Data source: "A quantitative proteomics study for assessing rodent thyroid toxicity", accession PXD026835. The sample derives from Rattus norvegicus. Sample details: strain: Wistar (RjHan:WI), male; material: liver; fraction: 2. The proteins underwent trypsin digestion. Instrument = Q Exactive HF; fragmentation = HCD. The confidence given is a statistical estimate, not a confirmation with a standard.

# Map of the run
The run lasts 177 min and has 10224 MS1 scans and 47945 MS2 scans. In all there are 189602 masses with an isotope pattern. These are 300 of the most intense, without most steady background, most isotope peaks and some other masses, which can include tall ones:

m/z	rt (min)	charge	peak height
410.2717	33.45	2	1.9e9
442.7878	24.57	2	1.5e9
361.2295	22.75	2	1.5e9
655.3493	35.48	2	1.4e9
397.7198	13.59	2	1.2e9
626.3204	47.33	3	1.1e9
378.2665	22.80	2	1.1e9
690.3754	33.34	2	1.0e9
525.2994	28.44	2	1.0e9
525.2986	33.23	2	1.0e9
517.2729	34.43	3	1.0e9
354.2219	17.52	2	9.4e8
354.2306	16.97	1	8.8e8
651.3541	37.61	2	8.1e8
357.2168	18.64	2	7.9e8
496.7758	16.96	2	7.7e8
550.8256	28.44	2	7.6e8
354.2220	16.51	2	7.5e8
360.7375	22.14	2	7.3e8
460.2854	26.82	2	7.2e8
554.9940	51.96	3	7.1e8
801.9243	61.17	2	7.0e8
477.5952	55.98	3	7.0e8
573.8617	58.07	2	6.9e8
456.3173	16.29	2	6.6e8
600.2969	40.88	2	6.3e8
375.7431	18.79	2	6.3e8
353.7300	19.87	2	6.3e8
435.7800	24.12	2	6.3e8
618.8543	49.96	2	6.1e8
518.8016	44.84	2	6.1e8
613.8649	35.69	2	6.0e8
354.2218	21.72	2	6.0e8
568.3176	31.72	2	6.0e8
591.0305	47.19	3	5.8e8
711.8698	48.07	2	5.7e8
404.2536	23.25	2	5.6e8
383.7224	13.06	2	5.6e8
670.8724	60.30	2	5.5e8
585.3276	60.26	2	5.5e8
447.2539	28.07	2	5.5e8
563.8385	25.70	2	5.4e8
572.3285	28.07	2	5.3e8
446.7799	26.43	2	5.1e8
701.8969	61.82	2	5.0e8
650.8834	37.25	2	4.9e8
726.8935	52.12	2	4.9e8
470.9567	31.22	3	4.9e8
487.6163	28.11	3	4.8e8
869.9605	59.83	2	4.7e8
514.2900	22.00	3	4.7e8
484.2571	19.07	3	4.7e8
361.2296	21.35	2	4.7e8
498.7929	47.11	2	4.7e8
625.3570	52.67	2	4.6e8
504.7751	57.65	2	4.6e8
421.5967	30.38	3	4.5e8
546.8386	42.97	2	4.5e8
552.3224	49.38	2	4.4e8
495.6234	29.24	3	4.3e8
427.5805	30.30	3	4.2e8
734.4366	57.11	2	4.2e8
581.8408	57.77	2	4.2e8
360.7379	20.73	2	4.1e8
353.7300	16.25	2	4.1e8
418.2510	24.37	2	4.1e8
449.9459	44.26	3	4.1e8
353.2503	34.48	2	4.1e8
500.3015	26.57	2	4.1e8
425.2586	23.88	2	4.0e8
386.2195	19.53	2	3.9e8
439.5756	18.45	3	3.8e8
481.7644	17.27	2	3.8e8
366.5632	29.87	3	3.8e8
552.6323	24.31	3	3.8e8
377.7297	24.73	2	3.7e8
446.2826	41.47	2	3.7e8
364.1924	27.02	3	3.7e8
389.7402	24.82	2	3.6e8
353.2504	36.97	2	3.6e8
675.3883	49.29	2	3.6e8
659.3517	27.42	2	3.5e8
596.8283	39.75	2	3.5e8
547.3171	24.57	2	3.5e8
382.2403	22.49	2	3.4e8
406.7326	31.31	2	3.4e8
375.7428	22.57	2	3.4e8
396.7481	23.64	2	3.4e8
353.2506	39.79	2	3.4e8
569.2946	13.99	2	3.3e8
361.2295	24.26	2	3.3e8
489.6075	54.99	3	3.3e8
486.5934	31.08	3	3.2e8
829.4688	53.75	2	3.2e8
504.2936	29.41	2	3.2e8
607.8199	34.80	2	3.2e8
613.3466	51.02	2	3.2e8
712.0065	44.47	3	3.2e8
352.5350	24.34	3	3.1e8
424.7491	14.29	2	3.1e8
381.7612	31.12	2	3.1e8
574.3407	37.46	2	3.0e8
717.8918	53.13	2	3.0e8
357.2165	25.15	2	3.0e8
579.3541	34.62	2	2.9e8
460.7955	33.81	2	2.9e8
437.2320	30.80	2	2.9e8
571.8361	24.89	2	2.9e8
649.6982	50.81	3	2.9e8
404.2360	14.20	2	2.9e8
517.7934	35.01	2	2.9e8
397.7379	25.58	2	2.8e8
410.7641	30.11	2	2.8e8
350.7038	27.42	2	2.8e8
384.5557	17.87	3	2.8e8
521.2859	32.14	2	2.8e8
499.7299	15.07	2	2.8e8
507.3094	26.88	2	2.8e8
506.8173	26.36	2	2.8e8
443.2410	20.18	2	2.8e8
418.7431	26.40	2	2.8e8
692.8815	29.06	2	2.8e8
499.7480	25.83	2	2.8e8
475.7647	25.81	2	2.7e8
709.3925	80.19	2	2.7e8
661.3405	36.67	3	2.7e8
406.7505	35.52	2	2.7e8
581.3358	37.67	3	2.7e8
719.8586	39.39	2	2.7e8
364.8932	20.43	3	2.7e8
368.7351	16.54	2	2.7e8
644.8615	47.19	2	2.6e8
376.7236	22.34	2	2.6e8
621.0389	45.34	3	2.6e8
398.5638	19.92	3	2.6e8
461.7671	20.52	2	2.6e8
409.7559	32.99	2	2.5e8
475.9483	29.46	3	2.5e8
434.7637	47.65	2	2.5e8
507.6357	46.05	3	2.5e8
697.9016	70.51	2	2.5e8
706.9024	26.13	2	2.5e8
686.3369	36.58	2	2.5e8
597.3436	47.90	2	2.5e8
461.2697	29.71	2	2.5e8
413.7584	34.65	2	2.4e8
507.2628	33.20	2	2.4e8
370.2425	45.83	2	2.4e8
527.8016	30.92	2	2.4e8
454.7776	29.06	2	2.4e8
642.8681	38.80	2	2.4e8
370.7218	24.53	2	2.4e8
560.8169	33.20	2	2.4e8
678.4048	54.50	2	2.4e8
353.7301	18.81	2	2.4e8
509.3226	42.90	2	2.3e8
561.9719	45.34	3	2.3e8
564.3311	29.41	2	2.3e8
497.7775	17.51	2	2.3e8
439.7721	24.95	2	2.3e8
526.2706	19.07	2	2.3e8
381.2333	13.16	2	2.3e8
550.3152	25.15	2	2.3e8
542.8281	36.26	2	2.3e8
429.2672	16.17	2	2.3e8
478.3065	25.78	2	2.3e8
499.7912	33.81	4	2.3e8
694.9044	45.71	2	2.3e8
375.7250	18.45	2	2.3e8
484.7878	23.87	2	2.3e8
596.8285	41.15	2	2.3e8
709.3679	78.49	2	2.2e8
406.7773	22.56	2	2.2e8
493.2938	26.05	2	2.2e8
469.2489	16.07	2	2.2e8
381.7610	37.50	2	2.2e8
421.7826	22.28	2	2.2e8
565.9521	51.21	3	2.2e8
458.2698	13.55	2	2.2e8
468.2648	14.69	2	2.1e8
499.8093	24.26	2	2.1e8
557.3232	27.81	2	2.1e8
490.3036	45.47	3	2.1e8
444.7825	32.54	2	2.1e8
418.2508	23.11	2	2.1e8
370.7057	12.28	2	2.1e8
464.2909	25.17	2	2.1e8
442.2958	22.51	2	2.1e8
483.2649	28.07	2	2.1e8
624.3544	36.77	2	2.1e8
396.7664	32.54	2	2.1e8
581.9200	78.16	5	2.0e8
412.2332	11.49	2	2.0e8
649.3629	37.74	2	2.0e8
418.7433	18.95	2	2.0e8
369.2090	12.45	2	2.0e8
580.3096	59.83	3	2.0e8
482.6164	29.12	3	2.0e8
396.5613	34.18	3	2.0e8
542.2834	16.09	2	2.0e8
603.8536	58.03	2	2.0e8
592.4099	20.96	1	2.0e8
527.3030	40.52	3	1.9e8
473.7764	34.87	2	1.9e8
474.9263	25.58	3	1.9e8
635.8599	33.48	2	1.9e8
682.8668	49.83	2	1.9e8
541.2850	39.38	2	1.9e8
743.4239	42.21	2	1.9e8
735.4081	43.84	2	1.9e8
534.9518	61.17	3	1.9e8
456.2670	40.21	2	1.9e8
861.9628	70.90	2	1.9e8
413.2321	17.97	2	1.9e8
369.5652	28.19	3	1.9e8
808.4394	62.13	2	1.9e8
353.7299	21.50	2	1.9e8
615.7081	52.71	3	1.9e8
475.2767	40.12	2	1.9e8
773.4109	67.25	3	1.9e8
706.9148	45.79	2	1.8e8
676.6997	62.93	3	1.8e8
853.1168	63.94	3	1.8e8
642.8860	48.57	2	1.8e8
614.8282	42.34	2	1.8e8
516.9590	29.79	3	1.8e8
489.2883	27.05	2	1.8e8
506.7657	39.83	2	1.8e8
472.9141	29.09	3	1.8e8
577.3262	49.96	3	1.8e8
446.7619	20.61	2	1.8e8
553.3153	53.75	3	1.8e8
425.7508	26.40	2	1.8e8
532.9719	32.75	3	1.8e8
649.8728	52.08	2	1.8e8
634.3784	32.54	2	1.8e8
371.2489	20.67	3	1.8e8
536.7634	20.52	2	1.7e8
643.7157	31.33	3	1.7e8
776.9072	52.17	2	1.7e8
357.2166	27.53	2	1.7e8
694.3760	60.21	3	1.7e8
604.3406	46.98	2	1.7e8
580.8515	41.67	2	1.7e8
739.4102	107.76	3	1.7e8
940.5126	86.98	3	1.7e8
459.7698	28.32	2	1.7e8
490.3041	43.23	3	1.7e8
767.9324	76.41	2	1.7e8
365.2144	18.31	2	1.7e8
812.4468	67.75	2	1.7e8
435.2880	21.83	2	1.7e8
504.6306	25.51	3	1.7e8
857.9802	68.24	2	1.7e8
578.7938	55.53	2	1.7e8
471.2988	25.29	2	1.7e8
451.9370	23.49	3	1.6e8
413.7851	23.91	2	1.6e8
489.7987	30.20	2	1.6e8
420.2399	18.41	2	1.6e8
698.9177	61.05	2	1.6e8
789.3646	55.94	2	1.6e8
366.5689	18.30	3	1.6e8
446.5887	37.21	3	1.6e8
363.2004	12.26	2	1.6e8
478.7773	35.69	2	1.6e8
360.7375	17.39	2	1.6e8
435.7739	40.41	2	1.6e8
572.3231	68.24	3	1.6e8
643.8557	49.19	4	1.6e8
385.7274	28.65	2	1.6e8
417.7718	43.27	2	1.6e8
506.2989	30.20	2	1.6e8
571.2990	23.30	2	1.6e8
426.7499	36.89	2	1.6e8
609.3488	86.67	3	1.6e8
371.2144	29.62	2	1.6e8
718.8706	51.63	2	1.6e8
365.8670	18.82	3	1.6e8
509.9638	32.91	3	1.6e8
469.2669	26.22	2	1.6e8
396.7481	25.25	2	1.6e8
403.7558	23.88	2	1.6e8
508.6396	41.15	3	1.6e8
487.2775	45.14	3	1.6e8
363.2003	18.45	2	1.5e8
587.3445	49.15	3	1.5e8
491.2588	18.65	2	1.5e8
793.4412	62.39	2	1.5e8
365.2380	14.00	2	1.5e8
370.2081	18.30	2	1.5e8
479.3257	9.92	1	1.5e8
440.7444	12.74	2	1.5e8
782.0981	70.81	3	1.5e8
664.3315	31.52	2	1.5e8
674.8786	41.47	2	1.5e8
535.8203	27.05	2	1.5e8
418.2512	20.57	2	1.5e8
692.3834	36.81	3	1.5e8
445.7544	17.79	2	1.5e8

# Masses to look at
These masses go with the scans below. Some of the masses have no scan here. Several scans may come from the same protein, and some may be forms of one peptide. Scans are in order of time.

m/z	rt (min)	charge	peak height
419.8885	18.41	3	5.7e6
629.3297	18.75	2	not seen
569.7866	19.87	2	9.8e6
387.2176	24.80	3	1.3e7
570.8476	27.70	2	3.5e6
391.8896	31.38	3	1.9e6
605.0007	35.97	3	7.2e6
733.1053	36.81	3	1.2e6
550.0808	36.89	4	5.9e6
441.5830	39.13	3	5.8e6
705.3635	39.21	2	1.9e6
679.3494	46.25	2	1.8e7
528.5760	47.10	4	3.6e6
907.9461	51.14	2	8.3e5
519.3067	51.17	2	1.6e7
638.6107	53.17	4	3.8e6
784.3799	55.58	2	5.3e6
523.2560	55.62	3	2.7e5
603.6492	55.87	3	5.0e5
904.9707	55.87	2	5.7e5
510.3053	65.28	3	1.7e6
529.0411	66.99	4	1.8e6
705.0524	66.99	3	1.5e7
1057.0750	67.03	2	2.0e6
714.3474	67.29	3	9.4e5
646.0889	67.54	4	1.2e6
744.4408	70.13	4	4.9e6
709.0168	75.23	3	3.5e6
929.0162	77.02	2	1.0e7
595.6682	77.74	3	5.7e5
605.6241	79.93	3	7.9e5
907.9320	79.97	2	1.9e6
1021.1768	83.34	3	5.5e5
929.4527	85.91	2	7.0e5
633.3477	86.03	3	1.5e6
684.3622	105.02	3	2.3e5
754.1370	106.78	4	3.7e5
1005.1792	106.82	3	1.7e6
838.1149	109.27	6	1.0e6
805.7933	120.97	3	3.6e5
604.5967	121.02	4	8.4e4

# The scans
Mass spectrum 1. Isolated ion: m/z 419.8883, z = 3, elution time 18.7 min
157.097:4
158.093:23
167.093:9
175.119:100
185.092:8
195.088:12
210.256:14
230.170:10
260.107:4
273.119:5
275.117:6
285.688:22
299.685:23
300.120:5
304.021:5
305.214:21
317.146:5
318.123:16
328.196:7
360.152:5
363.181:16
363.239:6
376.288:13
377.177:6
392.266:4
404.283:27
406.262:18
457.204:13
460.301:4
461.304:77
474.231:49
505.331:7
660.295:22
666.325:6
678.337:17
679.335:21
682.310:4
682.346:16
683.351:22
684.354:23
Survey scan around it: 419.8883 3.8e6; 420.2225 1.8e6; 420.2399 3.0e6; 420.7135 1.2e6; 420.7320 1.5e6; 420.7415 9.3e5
Assignment: [TMTpro]-VGHGEPSDR
Confidence: 0.99
Source protein: Hydroxysteroid dehydrogenase-like protein 2 (Hsdl2, Q4V8F9)
Fragment ions: 157.097 -> int. PS-CO, 158.093 -> y1-NH3+, 167.093 -> int. GH-CO, 175.119 -> y1+, 185.092 -> int. PS, 195.088 -> int. GH, 273.119 -> y2-NH3+, 299.685 -> b3++, 300.120 -> int. PSD, 305.214 -> cleaved tag, 328.196 -> b4++, 360.152 -> y3-NH3+, 376.288 -> a1+, 377.177 -> y3+, 404.283 -> b1+, 457.204 -> y4-NH3+, 461.304 -> b2+, 474.231 -> y4+, 660.295 -> y6+

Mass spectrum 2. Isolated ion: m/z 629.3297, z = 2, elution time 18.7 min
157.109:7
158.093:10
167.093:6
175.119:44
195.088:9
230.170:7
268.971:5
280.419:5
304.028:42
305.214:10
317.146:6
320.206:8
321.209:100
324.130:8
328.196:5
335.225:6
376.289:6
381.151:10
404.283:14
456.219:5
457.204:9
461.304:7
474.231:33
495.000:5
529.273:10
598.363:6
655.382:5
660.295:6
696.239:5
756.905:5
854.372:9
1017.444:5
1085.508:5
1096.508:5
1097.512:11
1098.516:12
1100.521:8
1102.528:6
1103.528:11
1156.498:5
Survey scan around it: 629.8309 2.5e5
The same neutral mass as scan 1, at another charge and at about the same time. Recurring here: scan 1's b1+, b2+, b4++, y1+, y4+ and y6+.
Assignment: [TMTpro]-VGHGEPSDR
Confidence: 0.99
Source protein: Hydroxysteroid dehydrogenase-like protein 2 (Hsdl2, Q4V8F9)
Fragment ions: 157.109 -> y1-H2O+, 158.093 -> y1-NH3+, 175.119 -> y1+, 305.214 -> cleaved tag, 324.130 -> int. HGE, 328.196 -> b4++, 376.289 -> a1+, 381.151 -> int. GHGE, 404.283 -> b1+, 456.219 -> y4-H2O+, 457.204 -> y4-NH3+, 461.304 -> b2+, 474.231 -> y4+, 598.363 -> b3+, 655.382 -> b4+, 660.295 -> y6+, 854.372 -> y8+

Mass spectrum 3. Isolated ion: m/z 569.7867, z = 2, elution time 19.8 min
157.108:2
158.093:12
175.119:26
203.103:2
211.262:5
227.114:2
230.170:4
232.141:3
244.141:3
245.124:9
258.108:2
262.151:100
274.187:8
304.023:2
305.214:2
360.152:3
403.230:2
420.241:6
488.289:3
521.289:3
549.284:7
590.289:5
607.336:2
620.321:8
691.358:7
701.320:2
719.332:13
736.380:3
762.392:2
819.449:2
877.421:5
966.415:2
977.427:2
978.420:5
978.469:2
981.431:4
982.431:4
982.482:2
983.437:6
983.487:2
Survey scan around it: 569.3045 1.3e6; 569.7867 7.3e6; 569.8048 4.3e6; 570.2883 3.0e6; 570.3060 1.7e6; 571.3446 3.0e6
Assignment: [TMTpro]-DEAAADSR
Confidence: 0.99
Source protein: Dipeptidyl peptidase 4 (Dpp4, P14740)
Fragment ions: 157.108 -> y1-H2O+, 158.093 -> y1-NH3+, 175.119 -> y1+, 244.141 -> y2-H2O+, 245.124 -> y2-NH3+, 258.108 -> int. AAD, 262.151 -> y2+, 305.214 -> cleaved tag, 360.152 -> y3-NH3+, 420.241 -> b1+, 521.289 -> a2+, 549.284 -> b2+, 590.289 -> y6+, 620.321 -> b3+, 691.358 -> b4+, 701.320 -> y7-H2O+, 719.332 -> y7+, 762.392 -> b5+, 877.421 -> b6+

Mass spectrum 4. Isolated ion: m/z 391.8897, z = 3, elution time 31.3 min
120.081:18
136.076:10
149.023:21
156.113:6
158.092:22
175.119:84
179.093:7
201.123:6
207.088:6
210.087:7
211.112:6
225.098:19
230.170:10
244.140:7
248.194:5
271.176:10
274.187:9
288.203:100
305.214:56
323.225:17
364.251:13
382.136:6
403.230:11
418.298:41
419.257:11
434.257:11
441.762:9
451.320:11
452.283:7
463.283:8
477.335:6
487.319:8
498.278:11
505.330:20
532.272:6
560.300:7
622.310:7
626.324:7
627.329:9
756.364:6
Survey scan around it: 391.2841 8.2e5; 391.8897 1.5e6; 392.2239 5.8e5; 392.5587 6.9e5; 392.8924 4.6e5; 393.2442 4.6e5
Assignment: [TMTpro]-LSHEDIR
Confidence: 0.95
Source protein: Cytochrome P450 4V2 (Cyp4v2, A2RRT9) (or a close relative)
Fragment ions: 158.092 -> y1-NH3+, 175.119 -> y1+, 207.088 -> int. SH-H2O, 225.098 -> int. SH, 271.176 -> y2-NH3+, 288.203 -> y2+, 305.214 -> cleaved tag, 382.136 -> int. HED, 403.230 -> y3+, 418.298 -> b1+, 477.335 -> a2+, 487.319 -> b2-H2O+, 505.330 -> b2+, 532.272 -> y4+, 756.364 -> y6+

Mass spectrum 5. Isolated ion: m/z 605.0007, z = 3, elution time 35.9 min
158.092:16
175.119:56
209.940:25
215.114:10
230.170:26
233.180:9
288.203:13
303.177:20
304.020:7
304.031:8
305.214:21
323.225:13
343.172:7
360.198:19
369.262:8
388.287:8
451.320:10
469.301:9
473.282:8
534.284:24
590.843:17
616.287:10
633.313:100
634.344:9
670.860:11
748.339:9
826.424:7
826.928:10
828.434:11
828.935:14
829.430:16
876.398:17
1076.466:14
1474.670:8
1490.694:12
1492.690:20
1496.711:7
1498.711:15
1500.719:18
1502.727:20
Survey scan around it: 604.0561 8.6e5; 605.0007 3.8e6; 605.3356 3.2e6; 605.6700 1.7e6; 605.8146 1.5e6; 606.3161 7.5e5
Assignment: [TMTpro]-K[TMTpro]AEQDC[Carbamidomethyl]IGAGR
Confidence: 0.99
Source protein: Cytochrome P450 4V2 (Cyp4v2, A2RRT9)
Fragment ions: 158.092 -> y1-NH3+, 175.119 -> y1+, 215.114 -> y2-NH3+, 303.177 -> y3+, 305.214 -> cleaved tag, 343.172 -> y4-NH3+, 360.198 -> y4+, 369.262 -> b1++, 469.301 -> b3++, 473.282 -> y5+, 590.843 -> b5++, 616.287 -> y6-NH3+, 633.313 -> y6+, 670.860 -> b6++, 748.339 -> y7+, 876.398 -> y8+

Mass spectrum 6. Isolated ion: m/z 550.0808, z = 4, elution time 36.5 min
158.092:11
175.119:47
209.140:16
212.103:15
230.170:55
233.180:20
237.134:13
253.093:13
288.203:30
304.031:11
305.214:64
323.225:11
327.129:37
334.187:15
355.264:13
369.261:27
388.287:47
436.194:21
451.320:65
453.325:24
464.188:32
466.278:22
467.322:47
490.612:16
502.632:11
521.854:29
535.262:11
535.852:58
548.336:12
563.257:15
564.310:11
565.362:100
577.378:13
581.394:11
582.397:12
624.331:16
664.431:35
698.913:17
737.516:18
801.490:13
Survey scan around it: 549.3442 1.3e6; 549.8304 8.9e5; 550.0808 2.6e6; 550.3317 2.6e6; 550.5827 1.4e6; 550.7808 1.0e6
Assignment: [TMTpro]-K[TMTpro]PVHPNDHVNK[TMTpro]
Confidence: 0.99
Source protein: Fumarate hydratase, mitochondrial (Fh, P14408)
Fragment ions: 209.140 -> int. VH-CO, 212.103 -> int. PN, 237.134 -> int. VH, 253.093 -> int. DH, 305.214 -> cleaved tag, 327.129 -> int. PND, 334.187 -> int. PVH, 369.261 -> b1++, 451.320 -> y1+, 464.188 -> int. HPND, 466.278 -> b7+++, 467.322 -> b3++, 535.852 -> b4++, 548.336 -> y2-NH3+, 563.257 -> int. PNDHV, 564.310 -> y7++, 565.362 -> y2+, 624.331 -> y8-NH3++, 664.431 -> y3+, 698.913 -> b7++, 737.516 -> b1+, 801.490 -> y4+

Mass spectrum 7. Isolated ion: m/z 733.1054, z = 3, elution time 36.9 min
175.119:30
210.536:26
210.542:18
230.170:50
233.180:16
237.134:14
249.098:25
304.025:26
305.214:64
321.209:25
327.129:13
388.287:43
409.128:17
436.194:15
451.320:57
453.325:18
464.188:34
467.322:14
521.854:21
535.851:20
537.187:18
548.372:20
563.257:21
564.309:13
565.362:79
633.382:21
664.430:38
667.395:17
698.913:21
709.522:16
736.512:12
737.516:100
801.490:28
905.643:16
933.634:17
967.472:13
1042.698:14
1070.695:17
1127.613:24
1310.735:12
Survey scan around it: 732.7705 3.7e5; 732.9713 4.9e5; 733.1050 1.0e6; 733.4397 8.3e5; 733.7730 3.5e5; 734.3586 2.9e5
Same neutral mass as scan 6, at another charge and at about the same time. The peaks in common include scan 6's b3++, b4++, b7++, y1+, y2+, y3+, y4+ and y7++.
Assignment: [TMTpro]-K[TMTpro]PVHPNDHVNK[TMTpro]
Confidence: 0.99
Source protein: Fumarate hydratase, mitochondrial (Fh, P14408)
Fragment ions: 237.134 -> int. VH, 305.214 -> cleaved tag, 327.129 -> int. PND, 451.320 -> y1+, 464.188 -> int. HPND, 467.322 -> b3++, 535.851 -> b4++, 563.257 -> int. PNDHV, 564.309 -> y7++, 565.362 -> y2+, 664.430 -> y3+, 698.913 -> b7++, 709.522 -> a1+, 737.516 -> b1+, 801.490 -> y4+, 905.643 -> a3+, 933.634 -> b3+, 1042.698 -> a4+, 1070.695 -> b4+, 1127.613 -> y7+

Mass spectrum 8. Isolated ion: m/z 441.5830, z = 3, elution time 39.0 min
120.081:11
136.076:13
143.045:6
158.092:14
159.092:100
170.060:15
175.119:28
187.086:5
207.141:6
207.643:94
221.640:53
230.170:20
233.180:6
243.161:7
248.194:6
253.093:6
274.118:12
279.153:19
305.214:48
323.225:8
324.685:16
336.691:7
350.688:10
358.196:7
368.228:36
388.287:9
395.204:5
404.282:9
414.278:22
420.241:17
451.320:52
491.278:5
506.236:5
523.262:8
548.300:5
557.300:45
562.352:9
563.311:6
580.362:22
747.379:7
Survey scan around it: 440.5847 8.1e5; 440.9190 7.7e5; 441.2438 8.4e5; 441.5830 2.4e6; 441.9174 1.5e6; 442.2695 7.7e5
Assignment: no confident match

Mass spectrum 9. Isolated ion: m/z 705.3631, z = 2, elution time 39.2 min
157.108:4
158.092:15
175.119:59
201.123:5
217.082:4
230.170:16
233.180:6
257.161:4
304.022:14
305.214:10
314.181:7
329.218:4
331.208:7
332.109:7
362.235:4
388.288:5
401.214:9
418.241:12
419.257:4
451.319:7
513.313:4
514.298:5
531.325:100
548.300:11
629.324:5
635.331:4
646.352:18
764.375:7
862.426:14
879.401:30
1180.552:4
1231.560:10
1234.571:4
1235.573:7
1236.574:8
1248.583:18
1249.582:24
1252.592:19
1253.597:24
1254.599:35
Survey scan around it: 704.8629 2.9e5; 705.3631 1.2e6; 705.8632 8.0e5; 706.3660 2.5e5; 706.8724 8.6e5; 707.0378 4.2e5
Assignment: [TMTpro]-GGESEDISGVR
Confidence: 0.99
Source protein: Acyl-CoA-binding domain-containing protein 5 (Acbd5, A0FKI7)
Fragment ions: 157.108 -> y1-H2O+, 158.092 -> y1-NH3+, 175.119 -> y1+, 201.123 -> int. IS, 217.082 -> int. ES, 257.161 -> y2-NH3+, 305.214 -> cleaved tag, 314.181 -> y3-NH3+, 331.208 -> y3+, 332.109 -> int. SED, 362.235 -> b1+, 401.214 -> y4-NH3+, 418.241 -> y4+, 419.257 -> b2+, 513.313 -> y5-H2O+, 514.298 -> y5-NH3+, 531.325 -> y5+, 548.300 -> b3+, 629.324 -> y6-NH3+, 635.331 -> b4+, 646.352 -> y6+, 764.375 -> b5+, 862.426 -> y8+, 879.401 -> b6+

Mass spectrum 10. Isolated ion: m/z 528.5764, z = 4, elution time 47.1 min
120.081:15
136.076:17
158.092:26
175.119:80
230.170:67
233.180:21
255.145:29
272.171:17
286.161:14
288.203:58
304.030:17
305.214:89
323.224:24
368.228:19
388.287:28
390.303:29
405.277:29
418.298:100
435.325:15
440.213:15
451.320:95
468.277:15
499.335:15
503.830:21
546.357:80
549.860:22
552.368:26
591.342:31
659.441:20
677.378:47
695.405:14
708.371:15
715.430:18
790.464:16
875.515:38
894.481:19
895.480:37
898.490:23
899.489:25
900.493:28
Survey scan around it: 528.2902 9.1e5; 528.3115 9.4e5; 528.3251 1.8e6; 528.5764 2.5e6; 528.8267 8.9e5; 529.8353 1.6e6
Assignment: [TMTpro]-IQLTDHTNK[TMTpro]K[TMTpro] picked at isotope +1
Confidence: 0.99
Source protein: Dipeptidyl peptidase 4 (Dpp4, P14740)
Fragment ions: 305.214 -> cleaved tag, 390.303 -> a1+, 418.298 -> b1+, 451.320 -> y1+, 499.335 -> y3++, 546.357 -> b2+, 549.860 -> y4++, 659.441 -> b3+, 875.515 -> b5+

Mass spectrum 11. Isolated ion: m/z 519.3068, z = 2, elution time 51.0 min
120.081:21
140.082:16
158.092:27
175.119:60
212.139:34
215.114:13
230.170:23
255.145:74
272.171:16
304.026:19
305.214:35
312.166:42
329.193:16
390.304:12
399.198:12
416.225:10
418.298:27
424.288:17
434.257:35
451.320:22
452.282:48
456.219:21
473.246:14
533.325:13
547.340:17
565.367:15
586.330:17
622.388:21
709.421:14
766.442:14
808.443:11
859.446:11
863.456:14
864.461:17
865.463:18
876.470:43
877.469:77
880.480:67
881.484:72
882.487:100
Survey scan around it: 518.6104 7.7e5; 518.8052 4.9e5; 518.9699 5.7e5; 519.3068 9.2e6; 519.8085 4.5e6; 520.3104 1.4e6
Assignment: [TMTpro]-FLGSGPR
Confidence: 0.99
Source protein: Fumarate hydratase, mitochondrial (Fh, P14408)
Fragment ions: 120.081 -> imm. F, 158.092 -> y1-NH3+, 175.119 -> y1+, 255.145 -> y2-NH3+, 272.171 -> y2+, 305.214 -> cleaved tag, 312.166 -> y3-NH3+, 329.193 -> y3+, 399.198 -> y4-NH3+, 416.225 -> y4+, 424.288 -> a1+, 452.282 -> b1+, 456.219 -> y5-NH3+, 473.246 -> y5+, 565.367 -> b2+, 586.330 -> y6+, 622.388 -> b3+, 709.421 -> b4+, 766.442 -> b5+

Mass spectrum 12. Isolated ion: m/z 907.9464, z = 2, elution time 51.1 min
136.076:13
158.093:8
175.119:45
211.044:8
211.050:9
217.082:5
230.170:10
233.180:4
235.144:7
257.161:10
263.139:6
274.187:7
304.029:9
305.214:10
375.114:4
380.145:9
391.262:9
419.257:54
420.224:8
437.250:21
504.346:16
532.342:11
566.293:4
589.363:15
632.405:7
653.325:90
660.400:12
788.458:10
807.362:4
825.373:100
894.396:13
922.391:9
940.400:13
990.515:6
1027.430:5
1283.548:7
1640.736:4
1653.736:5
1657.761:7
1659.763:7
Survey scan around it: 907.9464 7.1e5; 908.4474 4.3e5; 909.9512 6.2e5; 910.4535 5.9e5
Assignment: [TMTpro]-NIGAQSN[Deamidated]GDSEYVR
Confidence: 0.99
Source protein: Cytochrome P450 4V2 (Cyp4v2, A2RRT9)
Fragment ions: 136.076 -> imm. Y, 158.093 -> y1-NH3+, 175.119 -> y1+, 217.082 -> int. SE, 235.144 -> int. YV-CO, 257.161 -> y2-NH3+, 263.139 -> int. YV, 274.187 -> y2+, 305.214 -> cleaved tag, 375.114 -> int. SN[Deamidated]GD, 380.145 -> int. SEY, 391.262 -> a1+, 419.257 -> b1+, 420.224 -> y3-NH3+, 437.250 -> y3+, 504.346 -> a2+, 532.342 -> b2+, 566.293 -> y4+, 589.363 -> b3+, 632.405 -> a4+, 653.325 -> y5+, 660.400 -> b4+, 788.458 -> b5+, 807.362 -> y7-H2O+, 825.373 -> y7+, 922.391 -> y8-H2O+, 940.400 -> y8+, 990.515 -> b7+, 1027.430 -> y9+, 1283.548 -> y12+

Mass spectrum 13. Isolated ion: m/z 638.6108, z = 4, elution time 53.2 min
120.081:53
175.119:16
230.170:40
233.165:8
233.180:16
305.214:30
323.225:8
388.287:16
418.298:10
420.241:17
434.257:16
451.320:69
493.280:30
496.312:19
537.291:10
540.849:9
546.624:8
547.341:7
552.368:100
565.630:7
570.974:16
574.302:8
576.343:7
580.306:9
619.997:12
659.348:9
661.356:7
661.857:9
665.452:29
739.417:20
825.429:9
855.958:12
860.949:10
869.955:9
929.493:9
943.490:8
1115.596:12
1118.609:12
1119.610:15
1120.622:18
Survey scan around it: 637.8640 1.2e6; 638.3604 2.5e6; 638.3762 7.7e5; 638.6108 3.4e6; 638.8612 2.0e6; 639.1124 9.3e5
Assignment: [TMTpro]-DRK[TMTpro]PEQDC[Carbamidomethyl]TFITK[TMTpro] picked at isotope +1
Confidence: 0.99
Source protein: a variant or close relative of Dipeptidyl peptidase 4 (Dpp4, P14740)
Fragment ions: 120.081 -> imm. F, 305.214 -> cleaved tag, 420.241 -> b1+, 451.320 -> y1+, 493.280 -> b7+++, 496.312 -> b3-NH3++, 546.624 -> b8+++, 552.368 -> y2+, 576.343 -> b2+, 580.306 -> b9+++, 665.452 -> y3+, 739.417 -> b7++, 860.949 -> b9-H2O++, 869.955 -> b9++, 943.490 -> b10++

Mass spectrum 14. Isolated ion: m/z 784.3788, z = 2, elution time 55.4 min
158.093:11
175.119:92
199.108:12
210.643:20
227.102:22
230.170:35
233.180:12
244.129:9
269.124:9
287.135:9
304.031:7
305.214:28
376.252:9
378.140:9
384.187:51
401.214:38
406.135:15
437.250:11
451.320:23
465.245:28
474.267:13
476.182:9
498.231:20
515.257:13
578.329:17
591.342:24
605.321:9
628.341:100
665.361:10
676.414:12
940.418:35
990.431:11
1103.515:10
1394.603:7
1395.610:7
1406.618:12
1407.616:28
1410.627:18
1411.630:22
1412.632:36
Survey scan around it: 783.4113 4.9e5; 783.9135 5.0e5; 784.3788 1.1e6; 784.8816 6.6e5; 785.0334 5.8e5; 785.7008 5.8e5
Assignment: [TMTpro]-C[Carbamidomethyl]LSC[Carbamidomethyl]DLNPER
Confidence: 0.99
Source protein: Dipeptidyl peptidase 4 (Dpp4, P14740)
Fragment ions: 158.093 -> y1-NH3+, 175.119 -> y1+, 199.108 -> int. PE-CO, 227.102 -> int. PE, 287.135 -> y2-NH3+, 305.214 -> cleaved tag, 384.187 -> y3-NH3+, 401.214 -> y3+, 437.250 -> a1+, 465.245 -> b1+, 476.182 -> int. LSC[Carbamidomethyl]D, 498.231 -> y4-NH3+, 515.257 -> y4+, 578.329 -> b2+, 628.341 -> y5+, 665.361 -> b3+, 940.418 -> b5+, 990.431 -> y8+, 1103.515 -> y9+

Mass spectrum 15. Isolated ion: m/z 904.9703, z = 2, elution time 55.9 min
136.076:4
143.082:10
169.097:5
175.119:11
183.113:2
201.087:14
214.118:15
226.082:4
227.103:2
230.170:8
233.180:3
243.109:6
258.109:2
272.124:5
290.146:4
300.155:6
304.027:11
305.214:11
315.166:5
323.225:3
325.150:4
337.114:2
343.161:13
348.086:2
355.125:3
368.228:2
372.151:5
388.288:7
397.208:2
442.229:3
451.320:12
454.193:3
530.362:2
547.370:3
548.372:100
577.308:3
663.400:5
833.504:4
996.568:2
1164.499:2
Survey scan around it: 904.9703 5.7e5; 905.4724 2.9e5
Assignment: AAAEVNQEYGLDPK[TMTpro]
Confidence: 0.99
Source protein: Fumarate hydratase, mitochondrial (Fh, P14408)
Fragment ions: 136.076 -> imm. Y, 143.082 -> b2+, 201.087 -> int. AE, 214.118 -> b3+, 243.109 -> int. NQ, 258.109 -> int. QE, 272.124 -> int. AAE, 300.155 -> int. AEV, 305.214 -> cleaved tag, 315.166 -> a4+, 325.150 -> b4-H2O+, 343.161 -> b4+, 372.151 -> int. NQE, 442.229 -> b5+, 451.320 -> y1+, 530.362 -> y2-H2O+, 548.372 -> y2+, 663.400 -> y3+, 833.504 -> y5+, 996.568 -> y6+

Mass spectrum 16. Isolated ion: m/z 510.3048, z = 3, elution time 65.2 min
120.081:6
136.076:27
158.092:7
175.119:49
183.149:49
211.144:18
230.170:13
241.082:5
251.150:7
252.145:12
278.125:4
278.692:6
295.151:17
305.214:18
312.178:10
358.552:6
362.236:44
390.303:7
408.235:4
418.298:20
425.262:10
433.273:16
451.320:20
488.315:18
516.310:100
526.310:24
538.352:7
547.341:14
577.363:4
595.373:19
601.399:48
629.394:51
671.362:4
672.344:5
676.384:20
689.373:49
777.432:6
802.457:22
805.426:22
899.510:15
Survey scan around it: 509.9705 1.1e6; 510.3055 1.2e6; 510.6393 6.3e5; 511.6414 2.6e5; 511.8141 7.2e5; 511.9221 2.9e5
Assignment: [TMTpro]-GPGLPLYTLHR picked at isotope +1
Confidence: 0.99
Source protein: Dipeptidyl peptidase 4 (Dpp4, P14740)
Fragment ions: 136.076 -> imm. Y, 158.092 -> y1-NH3+, 175.119 -> y1+, 183.149 -> int. LP-CO, 211.144 -> int. LP, 251.150 -> int. LH, 295.151 -> y2-NH3+, 305.214 -> cleaved tag, 312.178 -> y2+, 362.236 -> b1+, 408.235 -> y3-NH3+, 425.262 -> y3+, 488.315 -> a3+, 516.310 -> b3+, 526.310 -> y4+, 601.399 -> a4+, 629.394 -> b4+, 671.362 -> y5-H2O+, 672.344 -> y5-NH3+, 689.373 -> y5+, 802.457 -> y6+, 899.510 -> y7+

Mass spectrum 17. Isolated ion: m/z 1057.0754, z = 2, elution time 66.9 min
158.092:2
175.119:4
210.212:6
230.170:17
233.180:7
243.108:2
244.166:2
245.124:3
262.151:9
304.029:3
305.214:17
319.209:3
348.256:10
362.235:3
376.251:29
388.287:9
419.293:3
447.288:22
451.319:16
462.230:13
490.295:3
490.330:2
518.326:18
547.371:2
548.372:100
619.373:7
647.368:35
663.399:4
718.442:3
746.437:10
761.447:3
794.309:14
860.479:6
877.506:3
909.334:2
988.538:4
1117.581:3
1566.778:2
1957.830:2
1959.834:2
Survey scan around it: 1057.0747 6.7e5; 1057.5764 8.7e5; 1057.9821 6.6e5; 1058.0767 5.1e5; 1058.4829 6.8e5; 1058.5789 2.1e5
Compared with scan 15, the neutral mass is about 304.21 Da heavier. Recurring here: that scan's y1+, y2+ and y3+. Moved by the same mass: scan 15's b2+ to 447.288, b3+ to 518.326, b4+ to 647.368, b5+ to 746.437.
Assignment: [TMTpro]-AAAEVNQEYGLDPK[TMTpro]
Confidence: 0.99
Source protein: Fumarate hydratase, mitochondrial (Fh, P14408)
Fragment ions: 243.108 -> int. NQ, 305.214 -> cleaved tag, 348.256 -> a1+, 376.251 -> b1+, 419.293 -> a2+, 447.288 -> b2+, 451.319 -> y1+, 490.330 -> a3+, 518.326 -> b3+, 548.372 -> y2+, 619.373 -> a4+, 647.368 -> b4+, 663.399 -> y3+, 718.442 -> a5+, 746.437 -> b5+, 860.479 -> b6+, 988.538 -> b7+, 1117.581 -> b8+
Probably mixed in: [TMTpro]-GQGTIC[Carbamidomethyl]WVDC[Carbamidomethyl]GDAESR (2+, m/z 1057.98): 175.119 -> y1+, 262.151 -> y2+, 462.230 -> y4+, 490.295 -> b2+, 761.447 -> b5+, 794.309 -> y7+, 909.334 -> y8+

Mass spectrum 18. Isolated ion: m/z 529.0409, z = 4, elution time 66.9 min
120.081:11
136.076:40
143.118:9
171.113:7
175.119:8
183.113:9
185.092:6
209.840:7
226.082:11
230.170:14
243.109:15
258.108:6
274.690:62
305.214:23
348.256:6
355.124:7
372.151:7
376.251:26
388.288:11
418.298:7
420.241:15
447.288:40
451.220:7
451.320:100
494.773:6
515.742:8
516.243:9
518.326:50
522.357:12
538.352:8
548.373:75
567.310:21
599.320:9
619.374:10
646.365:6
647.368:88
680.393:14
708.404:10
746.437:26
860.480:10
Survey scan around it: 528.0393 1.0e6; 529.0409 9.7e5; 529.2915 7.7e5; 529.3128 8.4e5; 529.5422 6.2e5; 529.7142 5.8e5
The same neutral mass as scan 17, in a different charge state and at about the same time. The peaks in common include scan 17's b1+, b2+, b3+, b4+, b5+, b6+, y1+ and y2+.
Assignment: [TMTpro]-AAAEVNQEYGLDPK[TMTpro]
Confidence: 0.99
Source protein: Fumarate hydratase, mitochondrial (Fh, P14408)
Fragment ions: 136.076 -> imm. Y, 143.118 -> int. GL-CO, 171.113 -> int. GL, 243.109 -> int. NQ, 258.108 -> int. QE, 274.690 -> y2++, 305.214 -> cleaved tag, 348.256 -> a1+, 372.151 -> int. NQE, 376.251 -> b1+, 447.288 -> b2+, 451.320 -> y1+, 518.326 -> b3+, 548.373 -> y2+, 619.374 -> a4+, 647.368 -> b4+, 746.437 -> b5+, 860.480 -> b6+

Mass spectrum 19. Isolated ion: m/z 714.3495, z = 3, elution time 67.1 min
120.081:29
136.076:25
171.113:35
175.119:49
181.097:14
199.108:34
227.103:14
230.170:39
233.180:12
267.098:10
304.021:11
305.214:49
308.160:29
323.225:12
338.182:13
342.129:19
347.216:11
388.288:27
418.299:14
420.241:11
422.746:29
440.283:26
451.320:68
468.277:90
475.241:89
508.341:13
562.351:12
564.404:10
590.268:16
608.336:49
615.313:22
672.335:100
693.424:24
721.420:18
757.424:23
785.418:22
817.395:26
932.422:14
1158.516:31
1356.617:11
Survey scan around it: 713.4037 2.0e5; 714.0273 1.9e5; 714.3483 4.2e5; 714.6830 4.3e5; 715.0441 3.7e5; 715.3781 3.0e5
Assignment: [TMTpro]-YM[Oxidation]GLPTPEDNLDHYR
Confidence: 0.99
Source protein: Dipeptidyl peptidase 4 (Dpp4, P14740)
Fragment ions: 136.076 -> imm. Y, 171.113 -> int. GL, 175.119 -> y1+, 181.097 -> int. PT-H2O, 199.108 -> int. PT, 227.103 -> int. PE, 305.214 -> cleaved tag, 338.182 -> y2+, 342.129 -> int. PED, 440.283 -> a1+, 468.277 -> b1+, 475.241 -> y3+, 590.268 -> y4+, 608.336 -> b3-CH4SO+, 615.313 -> b2+, 672.335 -> b3+, 721.420 -> b4-CH4SO+, 757.424 -> a4+, 785.418 -> b4+, 817.395 -> y6+, 932.422 -> y7+, 1158.516 -> y9+, 1356.617 -> y11+

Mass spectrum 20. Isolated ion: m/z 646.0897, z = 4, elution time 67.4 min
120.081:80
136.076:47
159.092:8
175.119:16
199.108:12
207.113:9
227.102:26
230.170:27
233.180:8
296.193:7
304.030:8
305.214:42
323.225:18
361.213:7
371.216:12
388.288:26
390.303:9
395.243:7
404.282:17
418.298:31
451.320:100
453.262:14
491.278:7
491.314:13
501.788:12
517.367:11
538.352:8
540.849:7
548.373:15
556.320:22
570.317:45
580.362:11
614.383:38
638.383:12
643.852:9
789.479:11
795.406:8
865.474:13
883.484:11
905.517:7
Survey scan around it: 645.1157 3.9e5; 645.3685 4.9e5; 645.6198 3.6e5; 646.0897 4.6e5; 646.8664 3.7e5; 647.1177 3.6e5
Assignment: [TMTpro]-FRPAEPHFTSDGSSFYK[TMTpro]
Confidence: 0.90
Source protein: Dipeptidyl peptidase 4 (Dpp4, P14740)
Fragment ions: 120.081 -> imm. F, 136.076 -> imm. Y, 199.108 -> int. EP-CO, 227.102 -> int. EP, 305.214 -> cleaved tag, 451.320 -> y1+, 453.262 -> b5++, 501.788 -> b6++, 570.317 -> b7++, 614.383 -> y2+, 643.852 -> b8++, 795.406 -> b11++, 905.517 -> b5+

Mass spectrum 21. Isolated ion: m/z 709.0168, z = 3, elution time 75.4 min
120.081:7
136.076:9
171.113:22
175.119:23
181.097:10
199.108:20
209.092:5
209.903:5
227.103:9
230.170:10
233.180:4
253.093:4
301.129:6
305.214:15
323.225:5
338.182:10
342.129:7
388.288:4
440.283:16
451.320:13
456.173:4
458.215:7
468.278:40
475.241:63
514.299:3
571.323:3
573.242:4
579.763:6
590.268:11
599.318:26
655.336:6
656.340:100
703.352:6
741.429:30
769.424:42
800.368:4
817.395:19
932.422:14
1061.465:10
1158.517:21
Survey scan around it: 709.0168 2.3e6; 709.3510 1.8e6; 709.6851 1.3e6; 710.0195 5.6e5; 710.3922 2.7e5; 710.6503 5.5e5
Against scan 19, the neutral mass is about 16.00 Da lighter. Recurring here: that scan's b1+, y1+, y2+, y3+, y4+, y6+, y7+ and y9+. Moved by the same mass: scan 19's b2+ to 599.318, b3+ to 656.340, b4+ to 769.424.
Assignment: [TMTpro]-YMGLPTPEDNLDHYR
Confidence: 0.99
Source protein: Dipeptidyl peptidase 4 (Dpp4, P14740)
Fragment ions: 136.076 -> imm. Y, 171.113 -> int. GL, 175.119 -> y1+, 181.097 -> int. PT-H2O, 199.108 -> int. PT, 209.092 -> int. PE-H2O, 227.103 -> int. PE, 253.093 -> int. DH, 301.129 -> int. HY, 305.214 -> cleaved tag, 338.182 -> y2+, 342.129 -> int. PED, 440.283 -> a1+, 456.173 -> int. PEDN, 458.215 -> y3-NH3+, 468.278 -> b1+, 475.241 -> y3+, 571.323 -> a2+, 573.242 -> y4-NH3+, 579.763 -> y9++, 590.268 -> y4+, 599.318 -> b2+, 656.340 -> b3+, 703.352 -> y5+, 741.429 -> a4+, 769.424 -> b4+, 800.368 -> y6-NH3+, 817.395 -> y6+, 932.422 -> y7+, 1061.465 -> y8+, 1158.517 -> y9+

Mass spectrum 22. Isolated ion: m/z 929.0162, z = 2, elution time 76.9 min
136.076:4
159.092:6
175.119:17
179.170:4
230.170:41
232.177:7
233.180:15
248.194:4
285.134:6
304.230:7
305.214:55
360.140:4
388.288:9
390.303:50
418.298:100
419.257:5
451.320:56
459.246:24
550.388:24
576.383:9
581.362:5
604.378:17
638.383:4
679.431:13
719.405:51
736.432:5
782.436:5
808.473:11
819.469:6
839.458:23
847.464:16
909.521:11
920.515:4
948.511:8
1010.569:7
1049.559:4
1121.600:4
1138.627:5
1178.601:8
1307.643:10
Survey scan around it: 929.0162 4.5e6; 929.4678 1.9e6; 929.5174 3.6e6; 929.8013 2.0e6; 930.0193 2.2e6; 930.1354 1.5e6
Assignment: [TMTpro]-LWDQTTEEVK[TMTpro]
Confidence: 0.75
Fragment ions: 159.092 -> imm. W, 305.214 -> cleaved tag, 360.140 -> int. TEE, 390.303 -> a1+, 418.298 -> b1+, 451.320 -> y1+, 550.388 -> y2+, 576.383 -> a2+, 604.378 -> b2+, 679.431 -> y3+, 719.405 -> b3+, 808.473 -> y4+, 819.469 -> a4+, 847.464 -> b4+, 909.521 -> y5+, 920.515 -> a5+, 948.511 -> b5+, 1010.569 -> y6+, 1049.559 -> b6+, 1121.600 -> y7-NH3+, 1138.627 -> y7+, 1178.601 -> b7+, 1307.643 -> b8+

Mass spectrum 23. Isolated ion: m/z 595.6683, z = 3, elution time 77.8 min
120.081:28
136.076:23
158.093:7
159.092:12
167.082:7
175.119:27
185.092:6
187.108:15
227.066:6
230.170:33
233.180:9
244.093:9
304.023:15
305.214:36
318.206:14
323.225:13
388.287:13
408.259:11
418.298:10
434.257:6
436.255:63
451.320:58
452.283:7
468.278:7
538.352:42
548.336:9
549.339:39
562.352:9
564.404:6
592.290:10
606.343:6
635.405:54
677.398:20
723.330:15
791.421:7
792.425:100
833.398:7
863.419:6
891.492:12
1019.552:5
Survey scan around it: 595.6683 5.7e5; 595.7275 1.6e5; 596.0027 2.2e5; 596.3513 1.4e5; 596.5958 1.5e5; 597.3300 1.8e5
Assignment: [TMTpro]-MLQDVQMPSK[TMTpro]
Confidence: 0.99
Source protein: Dipeptidyl peptidase 4 (Dpp4, P14740)
Fragment ions: 167.082 -> int. PS-H2O, 185.092 -> int. PS, 244.093 -> int. QD, 305.214 -> cleaved tag, 318.206 -> y3++, 408.259 -> a1+, 436.255 -> b1+, 451.320 -> y1+, 538.352 -> y2+, 549.339 -> b2+, 635.405 -> y3+, 677.398 -> b3+, 792.425 -> b4+, 891.492 -> b5+, 1019.552 -> b6+

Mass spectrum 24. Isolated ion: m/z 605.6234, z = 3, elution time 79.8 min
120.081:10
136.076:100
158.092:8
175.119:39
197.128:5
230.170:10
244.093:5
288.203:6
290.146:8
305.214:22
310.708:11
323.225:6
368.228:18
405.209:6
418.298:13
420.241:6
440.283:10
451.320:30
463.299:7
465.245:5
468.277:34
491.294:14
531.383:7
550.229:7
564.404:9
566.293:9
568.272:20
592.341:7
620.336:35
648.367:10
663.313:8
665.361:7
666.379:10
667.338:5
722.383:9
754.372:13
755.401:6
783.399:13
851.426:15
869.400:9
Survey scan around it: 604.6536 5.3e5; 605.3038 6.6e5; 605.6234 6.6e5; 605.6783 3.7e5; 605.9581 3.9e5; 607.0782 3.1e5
Assignment: [TMTpro]-WEYYDSVYTER
Confidence: 0.99
Source protein: Dipeptidyl peptidase 4 (Dpp4, P14740)
Fragment ions: 136.076 -> imm. Y, 158.092 -> y1-NH3+, 175.119 -> y1+, 305.214 -> cleaved tag, 405.209 -> y3+, 463.299 -> a1+, 491.294 -> b1+, 568.272 -> y4+, 592.341 -> a2+, 620.336 -> b2+, 667.338 -> y5+, 754.372 -> y6+, 755.401 -> a3+, 783.399 -> b3+, 869.400 -> y7+

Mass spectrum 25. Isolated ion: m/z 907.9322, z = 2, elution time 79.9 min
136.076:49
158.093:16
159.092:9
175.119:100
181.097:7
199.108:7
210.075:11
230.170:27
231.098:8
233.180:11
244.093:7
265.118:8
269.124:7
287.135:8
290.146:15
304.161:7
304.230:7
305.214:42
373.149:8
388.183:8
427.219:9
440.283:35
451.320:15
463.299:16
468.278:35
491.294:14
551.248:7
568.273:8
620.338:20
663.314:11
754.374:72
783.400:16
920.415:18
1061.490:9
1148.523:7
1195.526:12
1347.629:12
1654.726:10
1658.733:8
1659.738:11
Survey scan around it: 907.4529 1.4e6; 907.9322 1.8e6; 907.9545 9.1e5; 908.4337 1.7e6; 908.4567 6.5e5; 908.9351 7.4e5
Same neutral mass as scan 24, at another charge and at about the same time. Shared peaks include scan 24's b1+, b2+, b3+, y1+, y4+ and y6+.
Assignment: [TMTpro]-WEYYDSVYTER
Confidence: 0.99
Source protein: Dipeptidyl peptidase 4 (Dpp4, P14740)
Fragment ions: 136.076 -> imm. Y, 158.093 -> y1-NH3+, 159.092 -> imm. W, 175.119 -> y1+, 231.098 -> int. TE, 265.118 -> int. YT, 287.135 -> y2-NH3+, 304.161 -> y2+, 305.214 -> cleaved tag, 388.183 -> y3-NH3+, 463.299 -> a1+, 491.294 -> b1+, 551.248 -> y4-NH3+, 568.273 -> y4+, 620.338 -> b2+, 754.374 -> y6+, 783.400 -> b3+, 1061.490 -> b5+, 1148.523 -> b6+, 1195.526 -> y9+

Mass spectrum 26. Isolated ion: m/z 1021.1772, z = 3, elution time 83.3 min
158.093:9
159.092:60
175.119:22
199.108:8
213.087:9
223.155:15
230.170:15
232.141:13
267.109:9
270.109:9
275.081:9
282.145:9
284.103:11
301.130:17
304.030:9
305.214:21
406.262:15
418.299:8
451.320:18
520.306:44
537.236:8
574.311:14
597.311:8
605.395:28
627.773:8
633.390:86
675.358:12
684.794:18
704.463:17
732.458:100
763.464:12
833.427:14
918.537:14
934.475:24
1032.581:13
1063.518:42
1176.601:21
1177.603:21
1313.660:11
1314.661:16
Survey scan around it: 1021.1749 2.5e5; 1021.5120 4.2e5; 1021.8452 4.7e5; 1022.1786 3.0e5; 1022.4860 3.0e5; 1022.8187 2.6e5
Assignment: [TMTpro]-TNLVWNC[Carbamidomethyl]PTTQEHIETSATGWVGR
Confidence: 0.99
Source protein: a variant or close relative of Dipeptidyl peptidase 4 (Dpp4, P14740)
Fragment ions: 158.093 -> y1-NH3+, 159.092 -> imm. W, 175.119 -> y1+, 199.108 -> int. PT, 232.141 -> y2+, 267.109 -> int. EH, 275.081 -> int. NC[Carbamidomethyl], 301.130 -> int. WN, 305.214 -> cleaved tag, 406.262 -> b1+, 520.306 -> b2+, 574.311 -> y5+, 605.395 -> a3+, 633.390 -> b3+, 675.358 -> y6+, 704.463 -> a4+, 732.458 -> b4+, 833.427 -> y8+, 918.537 -> b5+, 934.475 -> y9+, 1032.581 -> b6+, 1063.518 -> y10+, 1176.601 -> y11+, 1177.603 -> y11+ iso1, 1313.660 -> y12+, 1314.661 -> y12+ iso1

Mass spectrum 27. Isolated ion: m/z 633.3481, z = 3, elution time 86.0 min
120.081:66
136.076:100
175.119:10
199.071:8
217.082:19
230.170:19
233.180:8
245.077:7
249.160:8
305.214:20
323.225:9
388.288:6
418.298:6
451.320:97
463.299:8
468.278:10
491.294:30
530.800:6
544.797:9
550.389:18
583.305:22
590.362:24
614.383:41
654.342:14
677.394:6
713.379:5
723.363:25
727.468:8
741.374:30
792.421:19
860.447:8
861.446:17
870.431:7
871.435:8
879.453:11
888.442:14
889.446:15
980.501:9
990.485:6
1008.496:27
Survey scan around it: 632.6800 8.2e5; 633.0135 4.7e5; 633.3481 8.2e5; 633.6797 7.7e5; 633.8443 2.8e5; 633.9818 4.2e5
Assignment: [TMTpro]-WVSDSEYLYK[TMTpro]
Confidence: 0.90
Source protein: Dipeptidyl peptidase 4 (Dpp4, P14740)
Fragment ions: 136.076 -> imm. Y, 199.071 -> int. SE-H2O, 217.082 -> int. SE, 305.214 -> cleaved tag, 451.320 -> y1+, 463.299 -> a1+, 491.294 -> b1+, 544.797 -> y6-H2O++, 590.362 -> b2+, 614.383 -> y2+, 677.394 -> b3+, 727.468 -> y3+, 792.421 -> b4+, 861.446 -> b5-H2O+, 879.453 -> b5+, 980.501 -> a6+, 990.485 -> b6-H2O+, 1008.496 -> b6+

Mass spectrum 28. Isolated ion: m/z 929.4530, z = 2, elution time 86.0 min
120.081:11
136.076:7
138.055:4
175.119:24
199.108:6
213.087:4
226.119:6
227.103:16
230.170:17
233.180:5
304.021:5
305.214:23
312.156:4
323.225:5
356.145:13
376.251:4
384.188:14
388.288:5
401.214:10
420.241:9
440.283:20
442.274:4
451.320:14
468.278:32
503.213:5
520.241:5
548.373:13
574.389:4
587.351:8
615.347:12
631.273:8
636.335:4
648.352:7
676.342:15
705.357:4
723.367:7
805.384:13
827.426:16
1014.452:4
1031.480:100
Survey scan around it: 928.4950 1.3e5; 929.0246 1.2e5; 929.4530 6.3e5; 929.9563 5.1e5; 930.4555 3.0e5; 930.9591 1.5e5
Assignment: [TMTpro]-YFPDPEEFQPER
Confidence: 0.99
Source protein: Cytochrome P450 4V2 (Cyp4v2, A2RRT9)
Fragment ions: 120.081 -> imm. F, 136.076 -> imm. Y, 175.119 -> y1+, 199.108 -> int. PE-CO, 213.087 -> int. PD, 226.119 -> int. QP, 227.103 -> int. PE, 305.214 -> cleaved tag, 356.145 -> int. PEE, 384.188 -> y3-NH3+, 401.214 -> y3+, 440.283 -> a1+, 468.278 -> b1+, 503.213 -> int. PEEF, 587.351 -> a2+, 615.347 -> b2+, 631.273 -> int. PEEFQ, 676.342 -> y5+, 805.384 -> y6+, 827.426 -> b4+, 1014.452 -> y8-NH3+, 1031.480 -> y8+

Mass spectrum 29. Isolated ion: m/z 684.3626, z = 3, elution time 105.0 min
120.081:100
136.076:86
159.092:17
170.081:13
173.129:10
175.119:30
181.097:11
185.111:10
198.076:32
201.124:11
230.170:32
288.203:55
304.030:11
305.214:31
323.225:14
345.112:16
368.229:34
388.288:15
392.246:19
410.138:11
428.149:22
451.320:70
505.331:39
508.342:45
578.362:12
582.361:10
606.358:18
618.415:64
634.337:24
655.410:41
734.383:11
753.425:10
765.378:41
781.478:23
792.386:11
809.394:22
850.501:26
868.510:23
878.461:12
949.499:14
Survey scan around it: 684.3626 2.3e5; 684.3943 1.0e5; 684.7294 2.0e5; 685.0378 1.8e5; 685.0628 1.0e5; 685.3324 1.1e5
Assignment: [TMTpro]-EEAMIAYVEEMK[TMTpro]
Confidence: 0.99
Source protein: Acyl-CoA-binding domain-containing protein 5 (Acbd5, A0FKI7)
Fragment ions: 136.076 -> imm. Y, 305.214 -> cleaved tag, 451.320 -> y1+, 582.361 -> y2+, 634.337 -> b3+, 765.378 -> b4+, 878.461 -> b5+, 949.499 -> b6+

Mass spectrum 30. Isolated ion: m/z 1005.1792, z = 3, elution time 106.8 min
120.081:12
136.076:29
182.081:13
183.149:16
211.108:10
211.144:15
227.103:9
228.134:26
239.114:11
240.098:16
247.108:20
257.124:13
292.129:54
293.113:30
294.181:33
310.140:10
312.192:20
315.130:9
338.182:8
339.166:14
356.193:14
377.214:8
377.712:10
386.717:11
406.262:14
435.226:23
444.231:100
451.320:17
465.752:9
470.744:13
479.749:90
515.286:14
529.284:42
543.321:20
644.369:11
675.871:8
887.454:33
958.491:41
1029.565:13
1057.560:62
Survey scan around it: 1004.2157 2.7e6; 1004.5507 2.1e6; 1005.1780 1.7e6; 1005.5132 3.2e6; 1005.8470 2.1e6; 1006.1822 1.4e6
Assignment: [TMTpro]-THTQDAVPLTLGQEFSGYVQQVQY
Confidence: 0.90
Source protein: Fumarate hydratase, mitochondrial (Fh, P14408)
Fragment ions: 120.081 -> imm. F, 136.076 -> imm. Y, 182.081 -> y1+, 183.149 -> int. PL-CO, 211.144 -> int. PL, 228.134 -> int. VQ, 239.114 -> int. HT, 257.124 -> int. QQ, 292.129 -> y2-H2O+, 293.113 -> y2-NH3+, 294.181 -> int. PLT-H2O, 310.140 -> y2+, 312.192 -> int. PLT, 315.130 -> int. QDA, 356.193 -> int. VQQ, 377.712 -> b4-H2O++, 386.717 -> b4++, 406.262 -> b1+, 435.226 -> b5-H2O++, 444.231 -> b5++, 470.744 -> b6-H2O++, 479.749 -> b6++, 529.284 -> b7++, 543.321 -> b2+, 644.369 -> b3+, 675.871 -> b10-H2O++, 887.454 -> b5+, 958.491 -> b6+, 1029.565 -> a7+, 1057.560 -> b7+

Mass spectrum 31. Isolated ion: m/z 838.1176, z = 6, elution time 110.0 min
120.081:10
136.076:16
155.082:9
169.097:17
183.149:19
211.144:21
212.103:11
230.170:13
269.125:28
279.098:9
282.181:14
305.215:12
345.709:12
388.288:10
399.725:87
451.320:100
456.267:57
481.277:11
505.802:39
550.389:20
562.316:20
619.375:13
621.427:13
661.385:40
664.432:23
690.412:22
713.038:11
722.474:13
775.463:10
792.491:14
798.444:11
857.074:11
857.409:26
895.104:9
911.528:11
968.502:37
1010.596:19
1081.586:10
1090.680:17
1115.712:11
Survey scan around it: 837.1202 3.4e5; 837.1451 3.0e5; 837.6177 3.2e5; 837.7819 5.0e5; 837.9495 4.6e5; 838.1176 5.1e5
Assignment: none found

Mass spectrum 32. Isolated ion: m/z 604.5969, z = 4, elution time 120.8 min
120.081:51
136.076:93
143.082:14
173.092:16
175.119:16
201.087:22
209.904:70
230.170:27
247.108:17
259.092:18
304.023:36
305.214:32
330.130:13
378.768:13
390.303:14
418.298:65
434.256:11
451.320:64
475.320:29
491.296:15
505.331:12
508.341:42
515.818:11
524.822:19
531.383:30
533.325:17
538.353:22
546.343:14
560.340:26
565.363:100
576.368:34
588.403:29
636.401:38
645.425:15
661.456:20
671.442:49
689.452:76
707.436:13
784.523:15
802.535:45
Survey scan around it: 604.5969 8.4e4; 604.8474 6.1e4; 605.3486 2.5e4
Assignment: [TMTpro]-LLGTIYTAAEEIEAAGGK[TMTpro]
Confidence: 0.99
Source protein: Hydroxysteroid dehydrogenase-like protein 2 (Hsdl2, Q4V8F9)
Fragment ions: 136.076 -> imm. Y, 143.082 -> int. AA, 173.092 -> int. TA, 201.087 -> int. AE, 259.092 -> int. EE, 305.214 -> cleaved tag, 330.130 -> int. AEE, 390.303 -> a1+, 418.298 -> b1+, 451.320 -> y1+, 508.341 -> y2+, 531.383 -> b2+, 565.363 -> y3+, 588.403 -> b3+, 636.401 -> y4+, 661.456 -> a4+, 671.442 -> b4-H2O+, 689.452 -> b4+, 707.436 -> y5+, 784.523 -> b5-H2O+, 802.535 -> b5+

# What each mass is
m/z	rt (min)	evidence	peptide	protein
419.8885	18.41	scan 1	[TMTpro]-VGHGEPSDR	Hsdl2
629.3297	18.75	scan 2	[TMTpro]-VGHGEPSDR	Hsdl2
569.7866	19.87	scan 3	[TMTpro]-DEAAADSR	Dpp4
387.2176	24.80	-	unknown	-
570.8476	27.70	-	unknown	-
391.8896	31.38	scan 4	[TMTpro]-LSHEDIR	Cyp4v2 (or a close relative)
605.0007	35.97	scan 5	[TMTpro]-K[TMTpro]AEQDC[Carbamidomethyl]IGAGR	Cyp4v2
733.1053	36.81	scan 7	[TMTpro]-K[TMTpro]PVHPNDHVNK[TMTpro]	Fh
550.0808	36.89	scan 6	[TMTpro]-K[TMTpro]PVHPNDHVNK[TMTpro]	Fh
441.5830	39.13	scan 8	unknown	-
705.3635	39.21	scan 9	[TMTpro]-GGESEDISGVR	Acbd5
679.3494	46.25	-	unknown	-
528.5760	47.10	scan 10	[TMTpro]-IQLTDHTNK[TMTpro]K[TMTpro] picked at isotope +1	Dpp4
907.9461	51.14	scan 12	[TMTpro]-NIGAQSN[Deamidated]GDSEYVR	Cyp4v2
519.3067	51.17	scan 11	[TMTpro]-FLGSGPR	Fh
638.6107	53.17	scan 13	[TMTpro]-DRK[TMTpro]PEQDC[Carbamidomethyl]TFITK[TMTpro] picked at isotope +1	a variant or close relative of Dpp4
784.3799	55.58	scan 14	[TMTpro]-C[Carbamidomethyl]LSC[Carbamidomethyl]DLNPER	Dpp4
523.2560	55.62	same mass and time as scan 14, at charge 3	[TMTpro]-C[Carbamidomethyl]LSC[Carbamidomethyl]DLNPER	Dpp4
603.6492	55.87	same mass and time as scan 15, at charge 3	AAAEVNQEYGLDPK[TMTpro]	Fh
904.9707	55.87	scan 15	AAAEVNQEYGLDPK[TMTpro]	Fh
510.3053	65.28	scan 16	[TMTpro]-GPGLPLYTLHR picked at isotope +1	Dpp4
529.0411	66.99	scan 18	[TMTpro]-AAAEVNQEYGLDPK[TMTpro]	Fh
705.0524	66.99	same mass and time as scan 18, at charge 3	[TMTpro]-AAAEVNQEYGLDPK[TMTpro]	Fh
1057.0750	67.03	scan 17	[TMTpro]-AAAEVNQEYGLDPK[TMTpro]	Fh
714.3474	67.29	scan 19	[TMTpro]-YM[Oxidation]GLPTPEDNLDHYR	Dpp4
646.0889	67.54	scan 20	[TMTpro]-FRPAEPHFTSDGSSFYK[TMTpro]	Dpp4
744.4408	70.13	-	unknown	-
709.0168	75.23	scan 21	[TMTpro]-YMGLPTPEDNLDHYR	Dpp4
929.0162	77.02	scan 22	[TMTpro]-LWDQTTEEVK[TMTpro] (uncertain)	-
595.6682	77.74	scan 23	[TMTpro]-MLQDVQMPSK[TMTpro]	Dpp4
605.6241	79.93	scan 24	[TMTpro]-WEYYDSVYTER	Dpp4
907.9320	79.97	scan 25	[TMTpro]-WEYYDSVYTER	Dpp4
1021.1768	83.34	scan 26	[TMTpro]-TNLVWNC[Carbamidomethyl]PTTQEHIETSATGWVGR	a variant or close relative of Dpp4
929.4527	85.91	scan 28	[TMTpro]-YFPDPEEFQPER	Cyp4v2
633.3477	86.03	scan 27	[TMTpro]-WVSDSEYLYK[TMTpro]	Dpp4
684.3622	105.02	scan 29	[TMTpro]-EEAMIAYVEEMK[TMTpro]	Acbd5
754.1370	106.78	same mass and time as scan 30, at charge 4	[TMTpro]-THTQDAVPLTLGQEFSGYVQQVQY	Fh
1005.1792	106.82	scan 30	[TMTpro]-THTQDAVPLTLGQEFSGYVQQVQY	Fh
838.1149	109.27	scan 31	unknown	-
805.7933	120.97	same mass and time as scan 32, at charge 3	[TMTpro]-LLGTIYTAAEEIEAAGGK[TMTpro]	Hsdl2
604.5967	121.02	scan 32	[TMTpro]-LLGTIYTAAEEIEAAGGK[TMTpro]	Hsdl2

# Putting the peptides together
- Scans 1, 2 and 32: 2 peptides of Hydroxysteroid dehydrogenase-like protein 2 (Hsdl2, Q4V8F9). These scans cover residues 50-67 and 462-470 of its 524 residues.
- Scans 3, 10, 13, 14, 16, 19, 20, 21, 23, 24, 25, 26 and 27: 11 peptides of Dipeptidyl peptidase 4 (Dpp4, P14740) or of its close relatives.
- Scans 4, 5, 12 and 28: 4 peptides of Cytochrome P450 4V2 (Cyp4v2, A2RRT9). These scans cover residues 208-221, 277-287, 314-320 and 432-443 of its 525 residues. 1 of the peptides could also come from a close relative.
- Scans 6, 7, 11, 15, 17, 18 and 30: 4 peptides of Fumarate hydratase, mitochondrial (Fh, P14408). These scans cover residues 99-112, 170-180, 231-254 and 341-347 of its 507 residues.
- Scans 9 and 29: 2 peptides of Acyl-CoA-binding domain-containing protein 5 (Acbd5, A0FKI7). These scans cover residues 114-125 and 372-382 of its 506 residues.